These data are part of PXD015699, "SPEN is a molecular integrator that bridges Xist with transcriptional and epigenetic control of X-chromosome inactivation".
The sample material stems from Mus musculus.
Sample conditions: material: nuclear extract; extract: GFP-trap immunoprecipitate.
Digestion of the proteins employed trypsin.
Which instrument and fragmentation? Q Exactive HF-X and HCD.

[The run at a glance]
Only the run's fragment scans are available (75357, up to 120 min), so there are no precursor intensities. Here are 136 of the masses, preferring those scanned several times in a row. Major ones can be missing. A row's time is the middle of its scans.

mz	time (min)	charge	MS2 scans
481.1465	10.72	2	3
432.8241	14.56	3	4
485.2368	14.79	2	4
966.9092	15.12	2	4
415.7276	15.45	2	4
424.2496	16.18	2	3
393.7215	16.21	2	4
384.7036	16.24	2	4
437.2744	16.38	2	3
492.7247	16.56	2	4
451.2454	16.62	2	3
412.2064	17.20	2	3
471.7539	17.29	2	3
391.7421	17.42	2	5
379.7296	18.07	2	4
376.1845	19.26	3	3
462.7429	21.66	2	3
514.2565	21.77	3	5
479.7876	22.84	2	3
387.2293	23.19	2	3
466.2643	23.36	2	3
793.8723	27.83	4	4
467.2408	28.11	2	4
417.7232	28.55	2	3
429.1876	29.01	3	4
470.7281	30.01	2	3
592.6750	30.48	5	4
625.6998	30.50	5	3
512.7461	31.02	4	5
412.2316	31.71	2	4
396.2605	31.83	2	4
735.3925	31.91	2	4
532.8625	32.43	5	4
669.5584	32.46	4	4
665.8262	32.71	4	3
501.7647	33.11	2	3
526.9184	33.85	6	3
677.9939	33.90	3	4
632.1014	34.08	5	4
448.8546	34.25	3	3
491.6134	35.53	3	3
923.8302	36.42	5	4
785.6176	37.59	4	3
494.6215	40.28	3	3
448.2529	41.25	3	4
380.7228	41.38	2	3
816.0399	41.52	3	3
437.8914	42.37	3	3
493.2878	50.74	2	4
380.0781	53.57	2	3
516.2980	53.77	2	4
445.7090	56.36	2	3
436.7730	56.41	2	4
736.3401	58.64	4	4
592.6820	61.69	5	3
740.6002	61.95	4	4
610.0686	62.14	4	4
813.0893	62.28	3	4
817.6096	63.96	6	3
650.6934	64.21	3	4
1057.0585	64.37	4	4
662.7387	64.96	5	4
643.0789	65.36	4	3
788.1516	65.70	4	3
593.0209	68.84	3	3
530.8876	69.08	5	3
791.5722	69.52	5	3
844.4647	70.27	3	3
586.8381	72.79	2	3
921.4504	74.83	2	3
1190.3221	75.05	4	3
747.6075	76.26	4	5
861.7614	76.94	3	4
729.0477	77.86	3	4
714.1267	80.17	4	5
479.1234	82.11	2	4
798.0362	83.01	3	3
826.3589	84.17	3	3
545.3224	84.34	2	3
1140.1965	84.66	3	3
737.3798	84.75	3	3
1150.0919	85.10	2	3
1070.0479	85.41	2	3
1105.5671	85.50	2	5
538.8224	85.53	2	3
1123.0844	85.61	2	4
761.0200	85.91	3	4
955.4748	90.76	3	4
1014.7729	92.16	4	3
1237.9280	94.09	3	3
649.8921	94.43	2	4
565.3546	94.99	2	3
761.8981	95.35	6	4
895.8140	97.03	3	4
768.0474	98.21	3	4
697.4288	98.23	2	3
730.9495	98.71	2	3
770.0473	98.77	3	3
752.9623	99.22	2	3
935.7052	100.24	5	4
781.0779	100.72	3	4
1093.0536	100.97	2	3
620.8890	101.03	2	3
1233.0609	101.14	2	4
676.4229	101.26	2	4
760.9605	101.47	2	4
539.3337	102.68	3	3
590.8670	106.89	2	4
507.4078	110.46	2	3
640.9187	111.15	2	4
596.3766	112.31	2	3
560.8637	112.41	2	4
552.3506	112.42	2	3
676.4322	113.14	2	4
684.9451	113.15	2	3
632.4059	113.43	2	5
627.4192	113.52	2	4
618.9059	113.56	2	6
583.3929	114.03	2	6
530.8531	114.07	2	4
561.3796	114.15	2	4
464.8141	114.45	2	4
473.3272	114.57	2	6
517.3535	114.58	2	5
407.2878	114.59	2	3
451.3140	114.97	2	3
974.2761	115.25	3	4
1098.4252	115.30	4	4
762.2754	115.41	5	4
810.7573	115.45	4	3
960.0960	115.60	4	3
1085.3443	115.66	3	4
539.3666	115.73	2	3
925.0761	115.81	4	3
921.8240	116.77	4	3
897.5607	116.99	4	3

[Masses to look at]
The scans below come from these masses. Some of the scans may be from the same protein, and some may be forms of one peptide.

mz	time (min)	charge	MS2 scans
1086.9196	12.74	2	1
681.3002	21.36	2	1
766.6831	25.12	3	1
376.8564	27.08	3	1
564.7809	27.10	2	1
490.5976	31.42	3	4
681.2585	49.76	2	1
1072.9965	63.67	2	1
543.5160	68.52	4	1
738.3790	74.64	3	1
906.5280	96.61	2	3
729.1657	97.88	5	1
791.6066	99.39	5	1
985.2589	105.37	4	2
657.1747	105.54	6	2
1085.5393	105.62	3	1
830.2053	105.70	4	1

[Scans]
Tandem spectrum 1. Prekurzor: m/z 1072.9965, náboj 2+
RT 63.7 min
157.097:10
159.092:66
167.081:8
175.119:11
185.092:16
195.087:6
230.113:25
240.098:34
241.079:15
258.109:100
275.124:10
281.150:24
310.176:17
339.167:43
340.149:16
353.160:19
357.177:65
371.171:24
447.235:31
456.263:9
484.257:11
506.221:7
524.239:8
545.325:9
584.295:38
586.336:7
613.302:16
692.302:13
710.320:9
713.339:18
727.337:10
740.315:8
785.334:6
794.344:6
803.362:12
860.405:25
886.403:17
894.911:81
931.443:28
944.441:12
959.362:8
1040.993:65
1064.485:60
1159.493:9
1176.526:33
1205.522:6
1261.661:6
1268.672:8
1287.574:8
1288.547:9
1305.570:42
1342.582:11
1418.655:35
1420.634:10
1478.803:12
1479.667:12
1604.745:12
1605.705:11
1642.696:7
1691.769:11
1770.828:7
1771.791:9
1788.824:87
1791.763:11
Identified fragments: 310.176 is y2 +YK, 447.235 is y3 +H, 584.295 is y4 +H, 713.339 is y5 +E, 860.405 is y6 +F, 931.443 is y7 +A, 1176.526 is y9 +NM, 1305.570 is y10 +E, 1418.655 is y11 +L, 1604.745 is y12 +W, 1691.769 is y13 +S, 1788.824 is y14 +P, 894.911 is y14 2+, 944.441 is y15 2+ +V, 258.109 is b2 +QE, 357.177 is b3 +V, 727.337 is b6 +PSW, 1159.493 is y9-NH3, 1288.547 is y10-NH3, 1771.791 is y14-NH3, 886.403 is y14-NH3 2+, 240.098 is b2-H2O, 241.079 is b2-NH3, 339.167 is b3-H2O, 340.149 is b3-NH3, 524.239 is b5-NH3, 710.320 is b6-NH3, 230.113 is a2, 1064.485 is precursor-NH3 2+, 157.097 is PS-CO internal, 167.081 is PS-H2O internal, 185.092 is PS internal, 275.124 is HH internal, 353.160 is PSW-H2O internal, 371.171 is PSW internal, 484.257 is PSWL internal, 613.302 is PSWLE internal, 159.092 is imm W
Proposed peptide: QEVPSWLENMAFEHHYK (99%)

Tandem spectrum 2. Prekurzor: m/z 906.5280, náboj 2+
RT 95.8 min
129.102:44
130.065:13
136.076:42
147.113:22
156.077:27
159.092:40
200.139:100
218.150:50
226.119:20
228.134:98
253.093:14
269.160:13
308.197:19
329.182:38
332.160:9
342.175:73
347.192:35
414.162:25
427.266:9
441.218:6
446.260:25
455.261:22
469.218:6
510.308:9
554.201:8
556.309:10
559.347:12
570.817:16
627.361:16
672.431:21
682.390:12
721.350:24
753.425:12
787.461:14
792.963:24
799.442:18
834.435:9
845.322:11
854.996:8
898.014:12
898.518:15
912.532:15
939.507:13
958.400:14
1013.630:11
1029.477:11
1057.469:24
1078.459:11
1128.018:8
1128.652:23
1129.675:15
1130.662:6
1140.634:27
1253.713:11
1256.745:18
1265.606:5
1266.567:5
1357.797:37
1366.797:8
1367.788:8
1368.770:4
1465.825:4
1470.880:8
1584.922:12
Identified fragments: 147.113 is y1 +K, 218.150 is y2 +A, 347.192 is y3 +E, 446.260 is y4 +V, 559.347 is y5 +L, 672.431 is y6 +L, 787.461 is y7 +D, 1013.630 is y9 +LL, 1128.652 is y10 +D, 1256.745 is y11 +K, 1357.797 is y12 +T, 1470.880 is y13 +I, 1584.922 is y14 +N, 792.963 is y14 2+, 228.134 is b2 +NI, 342.175 is b3 +N, 455.261 is b4 +I, 556.309 is b5 +T, 1140.634 is b10, 570.817 is b10 2+, 1253.713 is b11 +L, 627.361 is b11 2+, 1366.797 is b12 +L, 129.102 is y1-H2O, 329.182 is y3-H2O, 200.139 is a2, 427.266 is a4, 898.014 is precursor-NH3 2+, 898.518 is precursor-NH3 2+ isotope
Proposed peptide: NINITKDLLDLLVEAK (50%); alternatively NLNITKDLLDLLVEAK (50%)
Further peaks fit a co-eluting peptide: HDWDQYLVPSDHPKGNSVPQGWVLPPLPSNDIWATAIQLH (5+, m/z 906.46): 156.077 is y1, 253.093 is b2, 269.160 is y2, 554.201 is b4, 682.390 is y6, 753.425 is y7, 845.322 is b6, 939.507 is y8, 958.400 is b7, 1057.469 is b8

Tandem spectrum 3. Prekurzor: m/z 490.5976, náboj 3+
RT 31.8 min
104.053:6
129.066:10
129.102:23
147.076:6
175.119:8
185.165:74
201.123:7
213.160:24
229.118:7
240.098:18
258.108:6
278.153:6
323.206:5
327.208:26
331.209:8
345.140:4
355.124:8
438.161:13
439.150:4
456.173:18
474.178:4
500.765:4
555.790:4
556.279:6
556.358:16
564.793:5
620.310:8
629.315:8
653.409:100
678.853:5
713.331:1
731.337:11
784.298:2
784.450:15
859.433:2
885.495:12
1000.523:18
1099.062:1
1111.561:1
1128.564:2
Identified fragments: 175.119 is y1 +R, 331.209 is y3 +GV, 556.358 is y5 +PK, 653.409 is y6 +P, 327.208 is y6 2+, 784.450 is y7 +M, 885.495 is y8 +T, 1000.523 is y9 +D, 500.765 is y9 2+, 564.793 is y10 2+ +Q, 629.315 is y11 2+ +E, 678.853 is y12 2+ +V, 213.160 is b2 +IV, 1111.561 is y10-NH3, 555.790 is y10-H2O 2+, 556.279 is y10-NH3 2+, 620.310 is y11-H2O 2+, 185.165 is a2, 201.123 is VE-CO internal, 229.118 is VE internal, 240.098 is EQ-H2O internal, 258.108 is EQ internal, 323.206 is PPK internal, 345.140 is QDT internal, 104.053 is imm M
Proposed peptide: IVEQDTMPPKGVR (99%)

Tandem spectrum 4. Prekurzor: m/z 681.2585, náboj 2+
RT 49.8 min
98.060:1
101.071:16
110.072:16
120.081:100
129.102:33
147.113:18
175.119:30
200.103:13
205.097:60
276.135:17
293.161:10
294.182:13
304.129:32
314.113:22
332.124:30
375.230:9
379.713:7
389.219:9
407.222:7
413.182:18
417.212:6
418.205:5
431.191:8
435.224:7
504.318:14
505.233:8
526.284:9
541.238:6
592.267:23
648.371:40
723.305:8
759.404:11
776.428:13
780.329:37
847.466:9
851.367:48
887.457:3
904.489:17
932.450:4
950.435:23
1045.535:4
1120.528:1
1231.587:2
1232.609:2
Identified fragments: no ion series assigned
Proposed peptide: no confident match

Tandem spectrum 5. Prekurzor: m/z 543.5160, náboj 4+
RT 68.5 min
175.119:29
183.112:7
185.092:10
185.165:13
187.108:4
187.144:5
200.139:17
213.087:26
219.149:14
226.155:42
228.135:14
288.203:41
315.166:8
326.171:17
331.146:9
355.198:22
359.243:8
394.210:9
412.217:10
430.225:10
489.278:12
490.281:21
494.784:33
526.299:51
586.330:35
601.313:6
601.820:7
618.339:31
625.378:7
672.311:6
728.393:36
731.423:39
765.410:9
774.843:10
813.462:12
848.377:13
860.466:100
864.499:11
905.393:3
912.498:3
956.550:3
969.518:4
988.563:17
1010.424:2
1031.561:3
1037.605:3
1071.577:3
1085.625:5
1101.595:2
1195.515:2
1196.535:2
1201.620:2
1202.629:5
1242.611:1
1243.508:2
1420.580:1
Identified fragments: 175.119 is y1 +R, 359.243 is y3 +LA, 490.281 is y4 +M, 618.339 is y5 +Q, 731.423 is y6 +I, 860.466 is y7 +E, 988.563 is y8 +K, 494.784 is y8 2+, 601.313 is y5-NH3, 355.198 is PKE internal
Proposed peptide: HTM(+15.99)M(+15.99)FSATFPKEIQMLAR (90%)
Further peaks fit a co-eluting peptide: AGVSQVLNRLTFASTLSHLR (4+, m/z 543.31): 228.135 is b3, 288.203 is y2, 315.166 is b4, 625.378 is y5, 813.462 is y7, 1031.561 is y9

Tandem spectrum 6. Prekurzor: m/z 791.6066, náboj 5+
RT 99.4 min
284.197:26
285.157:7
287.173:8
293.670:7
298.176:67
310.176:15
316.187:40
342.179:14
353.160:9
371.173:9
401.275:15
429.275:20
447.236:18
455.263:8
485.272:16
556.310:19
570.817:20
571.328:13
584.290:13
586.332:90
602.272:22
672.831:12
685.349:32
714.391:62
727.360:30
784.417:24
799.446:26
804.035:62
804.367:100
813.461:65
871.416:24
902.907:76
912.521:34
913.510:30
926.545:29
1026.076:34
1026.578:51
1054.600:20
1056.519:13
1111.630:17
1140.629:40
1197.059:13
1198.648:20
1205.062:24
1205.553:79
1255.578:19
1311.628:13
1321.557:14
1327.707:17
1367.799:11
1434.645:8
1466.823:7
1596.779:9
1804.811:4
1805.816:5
Compared with scan 1, the neutral mass is about 1809.02 Da heavier. Recurring here: that scan's y2, y3 and y4.
Identified fragments: 310.176 is y2 +YK, 447.236 is y3 +H, 584.290 is y4 +H, 1321.557 is y10, 1434.645 is y11 +L, 1804.811 is y14 +PSW, 902.907 is y14 2+, 602.272 is y14 3+, 342.179 is b3 +NIN, 455.263 is b4 +I, 556.310 is b5 +T, 912.521 is b8 +KDL, 1140.629 is b10 +LD, 570.817 is b10 2+, 1026.076 is b18 2+, 353.160 is PSW-H2O internal, 371.173 is PSW internal, 485.272 is KQEV internal, 1026.578 is b18 2+ isotope, 1805.816 is y14 isotope
Proposed peptide: NINITKDLLDLLVEAKQEVPSWLENM(+15.99)AFEHHYK (90%)

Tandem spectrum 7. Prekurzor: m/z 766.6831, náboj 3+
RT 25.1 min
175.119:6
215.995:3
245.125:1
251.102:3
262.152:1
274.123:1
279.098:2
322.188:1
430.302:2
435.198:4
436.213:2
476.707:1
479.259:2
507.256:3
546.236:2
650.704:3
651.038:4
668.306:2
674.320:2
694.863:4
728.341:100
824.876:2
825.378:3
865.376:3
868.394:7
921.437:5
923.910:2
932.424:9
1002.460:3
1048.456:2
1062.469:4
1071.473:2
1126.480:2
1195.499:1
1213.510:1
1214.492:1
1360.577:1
Identified fragments: 175.119 is y1 +R, 262.152 is y2 +S, 436.213 is y4 +SS, 507.256 is y5 +A, 824.876 is y17 2+, 868.394 is y18 2+ +S, 932.424 is y19 2+ +Q, 728.341 is y21 3+ +YR, 279.098 is b2 +DY, 435.198 is b3 +R, 865.376 is b8, 476.707 is b9 2+ +S, 1126.480 is b11 +SS, 1213.510 is b12 +S, 1360.577 is b13 +F, 1062.469 is b21 2+, 245.125 is y2-NH3, 921.437 is y9-NH3, 923.910 is y19-NH3 2+, 546.236 is b4-NH3, 1195.499 is b12-H2O, 251.102 is a2, 825.378 is y17 2+ isotope
Proposed peptide: DYRQSSGASSSSFSSSR(+14.02)ASSSR (85%); alternatively anything else (15%)

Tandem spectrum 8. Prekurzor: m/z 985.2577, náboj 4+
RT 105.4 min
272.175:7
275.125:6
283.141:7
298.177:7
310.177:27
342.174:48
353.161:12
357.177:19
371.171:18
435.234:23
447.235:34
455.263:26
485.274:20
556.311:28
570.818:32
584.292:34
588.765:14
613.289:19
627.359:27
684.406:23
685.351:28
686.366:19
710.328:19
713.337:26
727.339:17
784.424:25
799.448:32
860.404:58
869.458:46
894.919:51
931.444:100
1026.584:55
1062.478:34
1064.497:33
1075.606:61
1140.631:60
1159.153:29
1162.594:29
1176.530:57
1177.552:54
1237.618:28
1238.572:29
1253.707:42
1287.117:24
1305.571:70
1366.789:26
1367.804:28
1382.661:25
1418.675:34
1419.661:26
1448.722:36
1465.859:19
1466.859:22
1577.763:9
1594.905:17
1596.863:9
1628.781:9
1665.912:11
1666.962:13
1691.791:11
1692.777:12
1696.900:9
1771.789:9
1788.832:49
Relative to scan 6, this peptide measures about 15.99 Da lighter. Recurring here: scan 6's b3, b4, b5, b10, b10 2+, y2, y3 and y4. Moved by the same mass, divided by the ion's charge: that scan's y10 to 1305.571, y11 to 1418.675, y14 to 1788.832, y14 2+ to 894.919.
Identified fragments: 310.177 is y2 +YK, 447.235 is y3 +H, 584.292 is y4 +H, 713.337 is y5 +E, 357.177 is y5 2+, 860.404 is y6 +F, 931.444 is y7 +A, 1062.478 is y8 +M, 1176.530 is y9 +N, 588.765 is y9 2+, 1305.571 is y10 +E, 1418.675 is y11 +L, 1691.791 is y13 +SW, 1788.832 is y14 +P, 894.919 is y14 2+, 1237.618 is y31 3+, 342.174 is b3 +NIN, 455.263 is b4 +I, 556.311 is b5 +T, 684.406 is b6 +K, 1140.631 is b10, 570.818 is b10 2+, 1253.707 is b11 +L, 627.359 is b11 2+, 1366.789 is b12 +L, 1465.859 is b13 +V, 1594.905 is b14 +E, 1665.912 is b15 +A, 1075.606 is b19 2+, 1771.789 is y14-NH3, 1064.497 is y17-NH3 2+, 1448.722 is y24-NH3 2+, 1159.153 is b21-NH3 2+, 275.125 is HH internal, 353.161 is PSW-H2O internal, 371.171 is PSW internal, 485.274 is KQEV internal, 727.339 is PSWLEN internal, 1466.859 is b13 isotope
Proposed peptide: NINITKDLLDLLVEAKQEVPSWLENMAFEHHYK (99%)

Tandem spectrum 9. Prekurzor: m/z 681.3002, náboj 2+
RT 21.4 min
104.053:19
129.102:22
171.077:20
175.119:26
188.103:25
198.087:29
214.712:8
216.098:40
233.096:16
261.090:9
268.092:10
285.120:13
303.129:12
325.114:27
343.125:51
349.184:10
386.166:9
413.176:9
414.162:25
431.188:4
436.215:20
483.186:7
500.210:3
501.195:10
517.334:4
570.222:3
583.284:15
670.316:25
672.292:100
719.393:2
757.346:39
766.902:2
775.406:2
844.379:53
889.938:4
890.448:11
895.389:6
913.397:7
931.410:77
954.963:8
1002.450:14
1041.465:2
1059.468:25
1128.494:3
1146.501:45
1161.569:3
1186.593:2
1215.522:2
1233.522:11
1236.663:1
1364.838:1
Identified fragments: 175.119 is y1 +R, 349.184 is y3 +SS, 436.215 is y4 +S, 583.284 is y5 +F, 670.316 is y6 +S, 757.346 is y7 +S, 844.379 is y8 +S, 931.410 is y9 +S, 1002.450 is y10 +A, 1059.468 is y11 +G, 1146.501 is y12 +S, 1233.522 is y13 +S, 216.098 is b2 +QS, 303.129 is b3 +S, 431.188 is b5 +GA, 913.397 is y9-H2O, 1041.465 is y11-H2O, 1128.494 is y12-H2O, 1215.522 is y13-H2O, 198.087 is b2-H2O, 285.120 is b3-H2O, 343.125 is b4-NH3, 413.176 is b5-H2O, 414.162 is b5-NH3, 500.210 is b6-H2O, 501.195 is b6-NH3, 188.103 is a2, 672.292 is precursor-H2O 2+
Proposed peptide: QSSGASSSSFSSSR (99%)

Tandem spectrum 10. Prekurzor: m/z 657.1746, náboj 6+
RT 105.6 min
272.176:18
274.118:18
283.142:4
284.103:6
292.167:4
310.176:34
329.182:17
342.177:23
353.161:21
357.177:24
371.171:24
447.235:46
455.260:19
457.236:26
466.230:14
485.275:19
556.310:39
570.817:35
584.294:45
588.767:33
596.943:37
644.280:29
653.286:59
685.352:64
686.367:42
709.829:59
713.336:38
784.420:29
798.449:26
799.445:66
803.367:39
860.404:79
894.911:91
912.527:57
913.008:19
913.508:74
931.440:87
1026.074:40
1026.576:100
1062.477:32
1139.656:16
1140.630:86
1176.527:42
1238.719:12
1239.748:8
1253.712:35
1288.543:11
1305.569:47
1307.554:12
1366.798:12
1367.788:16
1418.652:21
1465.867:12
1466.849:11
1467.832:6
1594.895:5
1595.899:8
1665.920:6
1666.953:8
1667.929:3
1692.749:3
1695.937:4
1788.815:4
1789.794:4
The same neutral mass as scan 8, at another charge and at about the same time. Recurring here: that scan's y7, y8, y9, y9 2+, y10, y11, y14 and y14 2+.
Identified fragments: 310.176 is y2 +YK, 447.235 is y3 +H, 584.294 is y4 +H, 713.336 is y5 +E, 860.404 is y6 +F, 931.440 is y7 +A, 1062.477 is y8 +M, 1176.527 is y9 +N, 588.767 is y9 2+, 1305.569 is y10 +E, 653.286 is y10 2+, 1418.652 is y11 +L, 709.829 is y11 2+, 1788.815 is y14 +PSW, 894.911 is y14 2+, 596.943 is y14 3+, 342.177 is b3 +NIN, 455.260 is b4 +I, 556.310 is b5 +T, 1140.630 is b10, 570.817 is b10 2+, 1253.712 is b11 +L, 1366.798 is b12 +L, 1465.867 is b13 +V, 1594.895 is b14 +E, 1026.074 is b18 2+, 292.167 is y2-H2O, 1288.543 is y10-NH3, 644.280 is y10-H2O 2+, 274.118 is SW internal, 329.182 is NIT internal, 353.161 is PSW-H2O internal, 357.177 is QEV internal, 371.171 is PSW internal, 485.275 is KQEV internal, 1595.899 is b14 isotope
Proposed peptide: NINITKDLLDLLVEAKQEVPSWLENMAFEHHYK (99%)

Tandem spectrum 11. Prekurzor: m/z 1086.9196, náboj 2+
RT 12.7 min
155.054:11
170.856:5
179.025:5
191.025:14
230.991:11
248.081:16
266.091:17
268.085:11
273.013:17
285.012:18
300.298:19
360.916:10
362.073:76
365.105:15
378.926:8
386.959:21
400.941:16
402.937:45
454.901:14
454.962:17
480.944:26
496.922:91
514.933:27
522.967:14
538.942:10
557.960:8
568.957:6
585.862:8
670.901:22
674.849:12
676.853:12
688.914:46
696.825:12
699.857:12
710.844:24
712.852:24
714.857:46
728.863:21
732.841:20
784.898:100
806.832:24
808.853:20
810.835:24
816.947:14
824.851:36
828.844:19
Identified fragments: no ion series assigned
Proposed peptide: none found

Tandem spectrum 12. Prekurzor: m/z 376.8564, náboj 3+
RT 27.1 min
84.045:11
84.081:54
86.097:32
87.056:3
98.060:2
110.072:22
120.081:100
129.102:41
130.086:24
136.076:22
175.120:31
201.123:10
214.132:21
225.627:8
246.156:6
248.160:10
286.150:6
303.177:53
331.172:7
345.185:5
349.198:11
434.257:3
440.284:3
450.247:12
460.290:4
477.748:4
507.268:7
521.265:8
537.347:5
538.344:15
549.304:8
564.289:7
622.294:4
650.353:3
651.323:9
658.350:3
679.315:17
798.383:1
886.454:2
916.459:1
Identified fragments: 175.120 is y1 +R, 246.156 is y2 +A, 303.177 is y3 +G, 450.247 is y4 +F, 225.627 is y4 2+, 507.268 is y5 +G, 564.289 is y6 +G, 651.323 is y7 +S, 798.383 is y8 +F, 477.748 is y9 2+ +R, 521.265 is y10 2+ +S, 331.172 is b3 +SSR, 622.294 is b6 +FSG, 679.315 is b7 +G, 286.150 is y3-NH3, 120.081 is imm F
Proposed peptide: SSRFSGGFGAR (99%)

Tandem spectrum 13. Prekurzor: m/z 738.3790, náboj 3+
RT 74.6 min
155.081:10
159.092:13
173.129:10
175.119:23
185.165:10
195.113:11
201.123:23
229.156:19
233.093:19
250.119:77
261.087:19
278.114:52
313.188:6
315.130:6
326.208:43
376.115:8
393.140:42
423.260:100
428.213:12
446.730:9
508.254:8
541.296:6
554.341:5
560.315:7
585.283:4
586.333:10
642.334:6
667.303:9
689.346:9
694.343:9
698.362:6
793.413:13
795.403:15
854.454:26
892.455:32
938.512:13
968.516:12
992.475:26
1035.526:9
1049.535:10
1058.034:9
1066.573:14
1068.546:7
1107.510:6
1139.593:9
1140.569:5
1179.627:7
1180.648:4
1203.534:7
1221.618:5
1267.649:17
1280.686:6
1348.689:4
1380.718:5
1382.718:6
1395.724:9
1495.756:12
Identified fragments: 229.156 is y2 +PL, 326.208 is y3 +P, 423.260 is y4 +P, 560.315 is y5 +H, 938.512 is y8 +YSK, 1066.573 is y9 +Q, 1280.686 is y11 +TI, 1395.724 is y12 +D, 698.362 is y12 2+, 854.454 is y16 2+, 968.516 is y18 2+ +DI, 278.114 is b2 +NY, 393.140 is b3 +D, 1049.535 is y9-NH3, 261.087 is b2-NH3, 376.115 is b3-NH3, 250.119 is a2, 195.113 is PP internal, 313.188 is IGAA internal
Proposed peptide: NYDIGAALDTIQYSKHPPPL (99%)

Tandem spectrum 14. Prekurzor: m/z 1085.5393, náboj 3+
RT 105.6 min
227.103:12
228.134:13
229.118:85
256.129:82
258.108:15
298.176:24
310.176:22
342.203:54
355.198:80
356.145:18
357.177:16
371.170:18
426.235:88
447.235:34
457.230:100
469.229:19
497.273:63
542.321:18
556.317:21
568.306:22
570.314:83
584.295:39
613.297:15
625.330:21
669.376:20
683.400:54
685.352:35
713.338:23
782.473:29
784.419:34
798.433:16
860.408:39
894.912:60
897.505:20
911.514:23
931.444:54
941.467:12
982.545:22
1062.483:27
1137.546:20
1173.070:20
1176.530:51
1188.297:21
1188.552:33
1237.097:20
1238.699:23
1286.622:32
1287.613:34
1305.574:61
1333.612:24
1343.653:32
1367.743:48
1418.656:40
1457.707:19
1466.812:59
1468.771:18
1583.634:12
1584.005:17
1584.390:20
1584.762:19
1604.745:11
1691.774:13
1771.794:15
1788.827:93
Against scan 8, this peptide measures about 683.41 Da lighter. The peaks in common include scan 8's y7, y8, y9, y10, y11, y13, y14 and y14 2+. Shifted by that mass: that scan's b10 to 457.230 (b4 here), b11 to 570.314 (b5 here), b12 to 683.400 (b6 here), b14 to 911.514 (b8 here).
Identified fragments: 310.176 is y2 +YK, 447.235 is y3 +H, 584.295 is y4 +H, 713.338 is y5 +E, 357.177 is y5 2+, 860.408 is y6 +F, 931.444 is y7 +A, 1062.483 is y8 +M, 1176.530 is y9 +N, 1305.574 is y10 +E, 1418.656 is y11 +L, 1604.745 is y12 +W, 1691.774 is y13 +S, 1788.827 is y14 +P, 894.912 is y14 2+, 1237.097 is y20 2+, 1286.622 is y21 2+ +V, 229.118 is b2 +DL, 342.203 is b3 +L, 457.230 is b4 +D, 570.314 is b5 +L, 683.400 is b6 +L, 782.473 is b7 +V, 911.514 is b8 +E, 982.545 is b9 +A, 1238.699 is b11 +KQ, 1367.743 is b12 +E, 1466.812 is b13 +V, 1771.794 is y14-NH3, 542.321 is a5, 258.108 is QE internal, 371.170 is PSW internal, 613.297 is PSWLE internal
Proposed peptide: DLLDLLVEAKQEVPSWLENMAFEHHYK (99%)

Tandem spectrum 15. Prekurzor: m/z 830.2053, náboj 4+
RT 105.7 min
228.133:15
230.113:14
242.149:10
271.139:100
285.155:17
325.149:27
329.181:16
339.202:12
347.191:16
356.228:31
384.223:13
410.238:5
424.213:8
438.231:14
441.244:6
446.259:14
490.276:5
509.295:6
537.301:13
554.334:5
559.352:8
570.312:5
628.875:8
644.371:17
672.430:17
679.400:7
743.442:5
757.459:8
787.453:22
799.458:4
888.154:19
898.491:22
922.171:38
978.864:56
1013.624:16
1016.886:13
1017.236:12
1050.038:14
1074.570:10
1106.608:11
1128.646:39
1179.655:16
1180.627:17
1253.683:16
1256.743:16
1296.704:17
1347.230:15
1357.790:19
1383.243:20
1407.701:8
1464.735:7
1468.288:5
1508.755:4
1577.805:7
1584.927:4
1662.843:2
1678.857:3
Identified fragments: 347.191 is y3 +EAK, 446.259 is y4 +V, 559.352 is y5 +L, 672.430 is y6 +L, 787.453 is y7 +D, 1013.624 is y9 +LL, 1128.646 is y10 +D, 1256.743 is y11 +K, 628.875 is y11 2+, 1357.790 is y12 +T, 679.400 is y12 2+, 1584.927 is y14 +NI, 1179.655 is y20 2+, 1296.704 is y22 2+ +SF, 1347.230 is y23 2+ +T, 898.491 is y23 3+, 922.171 is y24 3+ +A, 978.864 is y26 3+ +GL, 271.139 is b3 +VGN, 384.223 is b4 +L, 441.244 is b5 +G, 554.334 is b6 +L, 329.181 is y3-H2O, 424.213 is b5-NH3, 537.301 is b6-NH3, 356.228 is a4, 1106.608 is precursor 3+, 228.133 is NL internal, 242.149 is GLA internal, 285.155 is GNL internal
Proposed peptide: VGNLGLATSFFNERNINITKDLLDLLVEAK (50%); alternatively VGNLGLATSFFNERNLNITKDLLDLLVEAK (50%)

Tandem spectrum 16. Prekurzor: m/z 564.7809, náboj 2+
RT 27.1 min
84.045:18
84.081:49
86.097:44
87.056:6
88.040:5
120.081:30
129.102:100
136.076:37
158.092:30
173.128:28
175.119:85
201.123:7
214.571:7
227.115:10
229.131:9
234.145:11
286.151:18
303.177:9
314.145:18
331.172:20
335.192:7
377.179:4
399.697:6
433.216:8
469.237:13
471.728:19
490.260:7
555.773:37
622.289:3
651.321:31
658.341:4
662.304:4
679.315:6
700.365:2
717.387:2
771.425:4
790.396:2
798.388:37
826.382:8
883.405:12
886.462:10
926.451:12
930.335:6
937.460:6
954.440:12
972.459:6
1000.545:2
Same neutral mass as scan 12, at another charge and at about the same time. Shared peaks include that scan's b3, b6, b7, y1, y3, y7 and y8.
Identified fragments: 175.119 is y1 +R, 303.177 is y3 +GA, 651.321 is y7, 798.388 is y8 +F, 399.697 is y8 2+, 331.172 is b3 +SSR, 622.289 is b6 +FSG, 679.315 is b7 +G, 826.382 is b8 +F, 883.405 is b9 +G, 954.440 is b10 +A, 158.092 is y1-NH3, 229.131 is y2-NH3, 286.151 is y3-NH3, 433.216 is y4-NH3, 937.460 is y9-NH3, 469.237 is y9-NH3 2+, 314.145 is b3-NH3, 926.451 is a10, 555.773 is precursor-H2O 2+, 120.081 is imm F
Proposed peptide: SSRFSGGFGAR (99%)

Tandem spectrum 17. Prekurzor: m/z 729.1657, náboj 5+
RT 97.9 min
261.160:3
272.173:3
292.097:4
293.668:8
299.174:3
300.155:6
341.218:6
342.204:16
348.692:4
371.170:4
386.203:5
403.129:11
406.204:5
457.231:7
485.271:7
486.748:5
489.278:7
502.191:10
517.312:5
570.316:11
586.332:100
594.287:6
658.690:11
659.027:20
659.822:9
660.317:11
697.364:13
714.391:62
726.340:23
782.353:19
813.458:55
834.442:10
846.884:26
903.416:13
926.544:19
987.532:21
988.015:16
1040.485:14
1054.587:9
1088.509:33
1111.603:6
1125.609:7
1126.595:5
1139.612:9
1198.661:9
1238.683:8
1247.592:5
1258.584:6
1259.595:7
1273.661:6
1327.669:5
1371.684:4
Against scan 14, this peptide measures about 387.20 Da heavier. Shared peaks include that scan's b3, b4 and b5. Shifted by that mass, divided by the ion's charge: that scan's y2 to 697.364 (y6 here), y6 to 1247.592 (y10 here), y14 2+ to 1088.509 (y18 2+ here).
Identified fragments: 406.204 is y4, 697.364 is y6 +YK, 1247.592 is y10, 659.822 is y11 2+ +A, 782.353 is y13 2+ +NM, 846.884 is y14 2+ +E, 903.416 is y15 2+ +L, 1088.509 is y18 2+ +PSW, 342.204 is b3 +DLL, 457.231 is b4 +D, 570.316 is b5 +L, 1327.669 is b23-NH3 2+, 300.155 is VEA internal, 371.170 is PSW internal, 386.203 is KQE internal, 485.271 is KQEV internal
Proposed peptide: DLLDLLVEAKQEVPSWLENMAFEHHYKGSSR (90%)

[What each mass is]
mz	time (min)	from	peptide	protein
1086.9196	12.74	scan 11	unknown	-
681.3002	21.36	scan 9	QSSGASSSSFSSSR	Ddx3x
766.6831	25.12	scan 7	DYRQSSGASSSSFSSSR(+14.02)ASSSR	Ddx3x
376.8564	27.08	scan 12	SSRFSGGFGAR	Ddx3x
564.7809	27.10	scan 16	SSRFSGGFGAR	Ddx3x
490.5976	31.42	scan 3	IVEQDTMPPKGVR	Ddx3x (or a close relative)
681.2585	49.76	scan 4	unknown	-
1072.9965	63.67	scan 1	QEVPSWLENMAFEHHYK	Ddx3x (or a close relative)
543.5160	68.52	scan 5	HTM(+15.99)M(+15.99)FSATFPKEIQMLAR	Ddx3x (or a close relative)
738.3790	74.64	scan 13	NYDIGAALDTIQYSKHPPPL	Sqstm1
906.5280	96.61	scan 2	NINITKDLLDLLVEAK (I or L uncertain)	Ddx3x (or a close relative)
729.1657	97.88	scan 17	DLLDLLVEAKQEVPSWLENMAFEHHYKGSSR	Ddx3x
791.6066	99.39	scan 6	NINITKDLLDLLVEAKQEVPSWLENM(+15.99)AFEHHYK	Ddx3x (or a close relative)
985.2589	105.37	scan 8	NINITKDLLDLLVEAKQEVPSWLENMAFEHHYK	Ddx3x (or a close relative)
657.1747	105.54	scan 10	NINITKDLLDLLVEAKQEVPSWLENMAFEHHYK	Ddx3x (or a close relative)
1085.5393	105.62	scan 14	DLLDLLVEAKQEVPSWLENMAFEHHYK	Ddx3x (or a close relative)
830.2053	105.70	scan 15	VGNLGLATSFFNERNINITKDLLDLLVEAK (I or L uncertain)	Ddx3x (or a close relative)

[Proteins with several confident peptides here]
- Scans 1, 2, 3, 5, 6, 7, 8, 9, 10, 12, 14, 15, 16 and 17: 11 peptides of ATP-dependent RNA helicase DDX3X (Ddx3x, Q62167). These scans cover residues 364-394, 535-585 and 590-622 of its 662 residues. 7 of the peptides could also come from a close relative.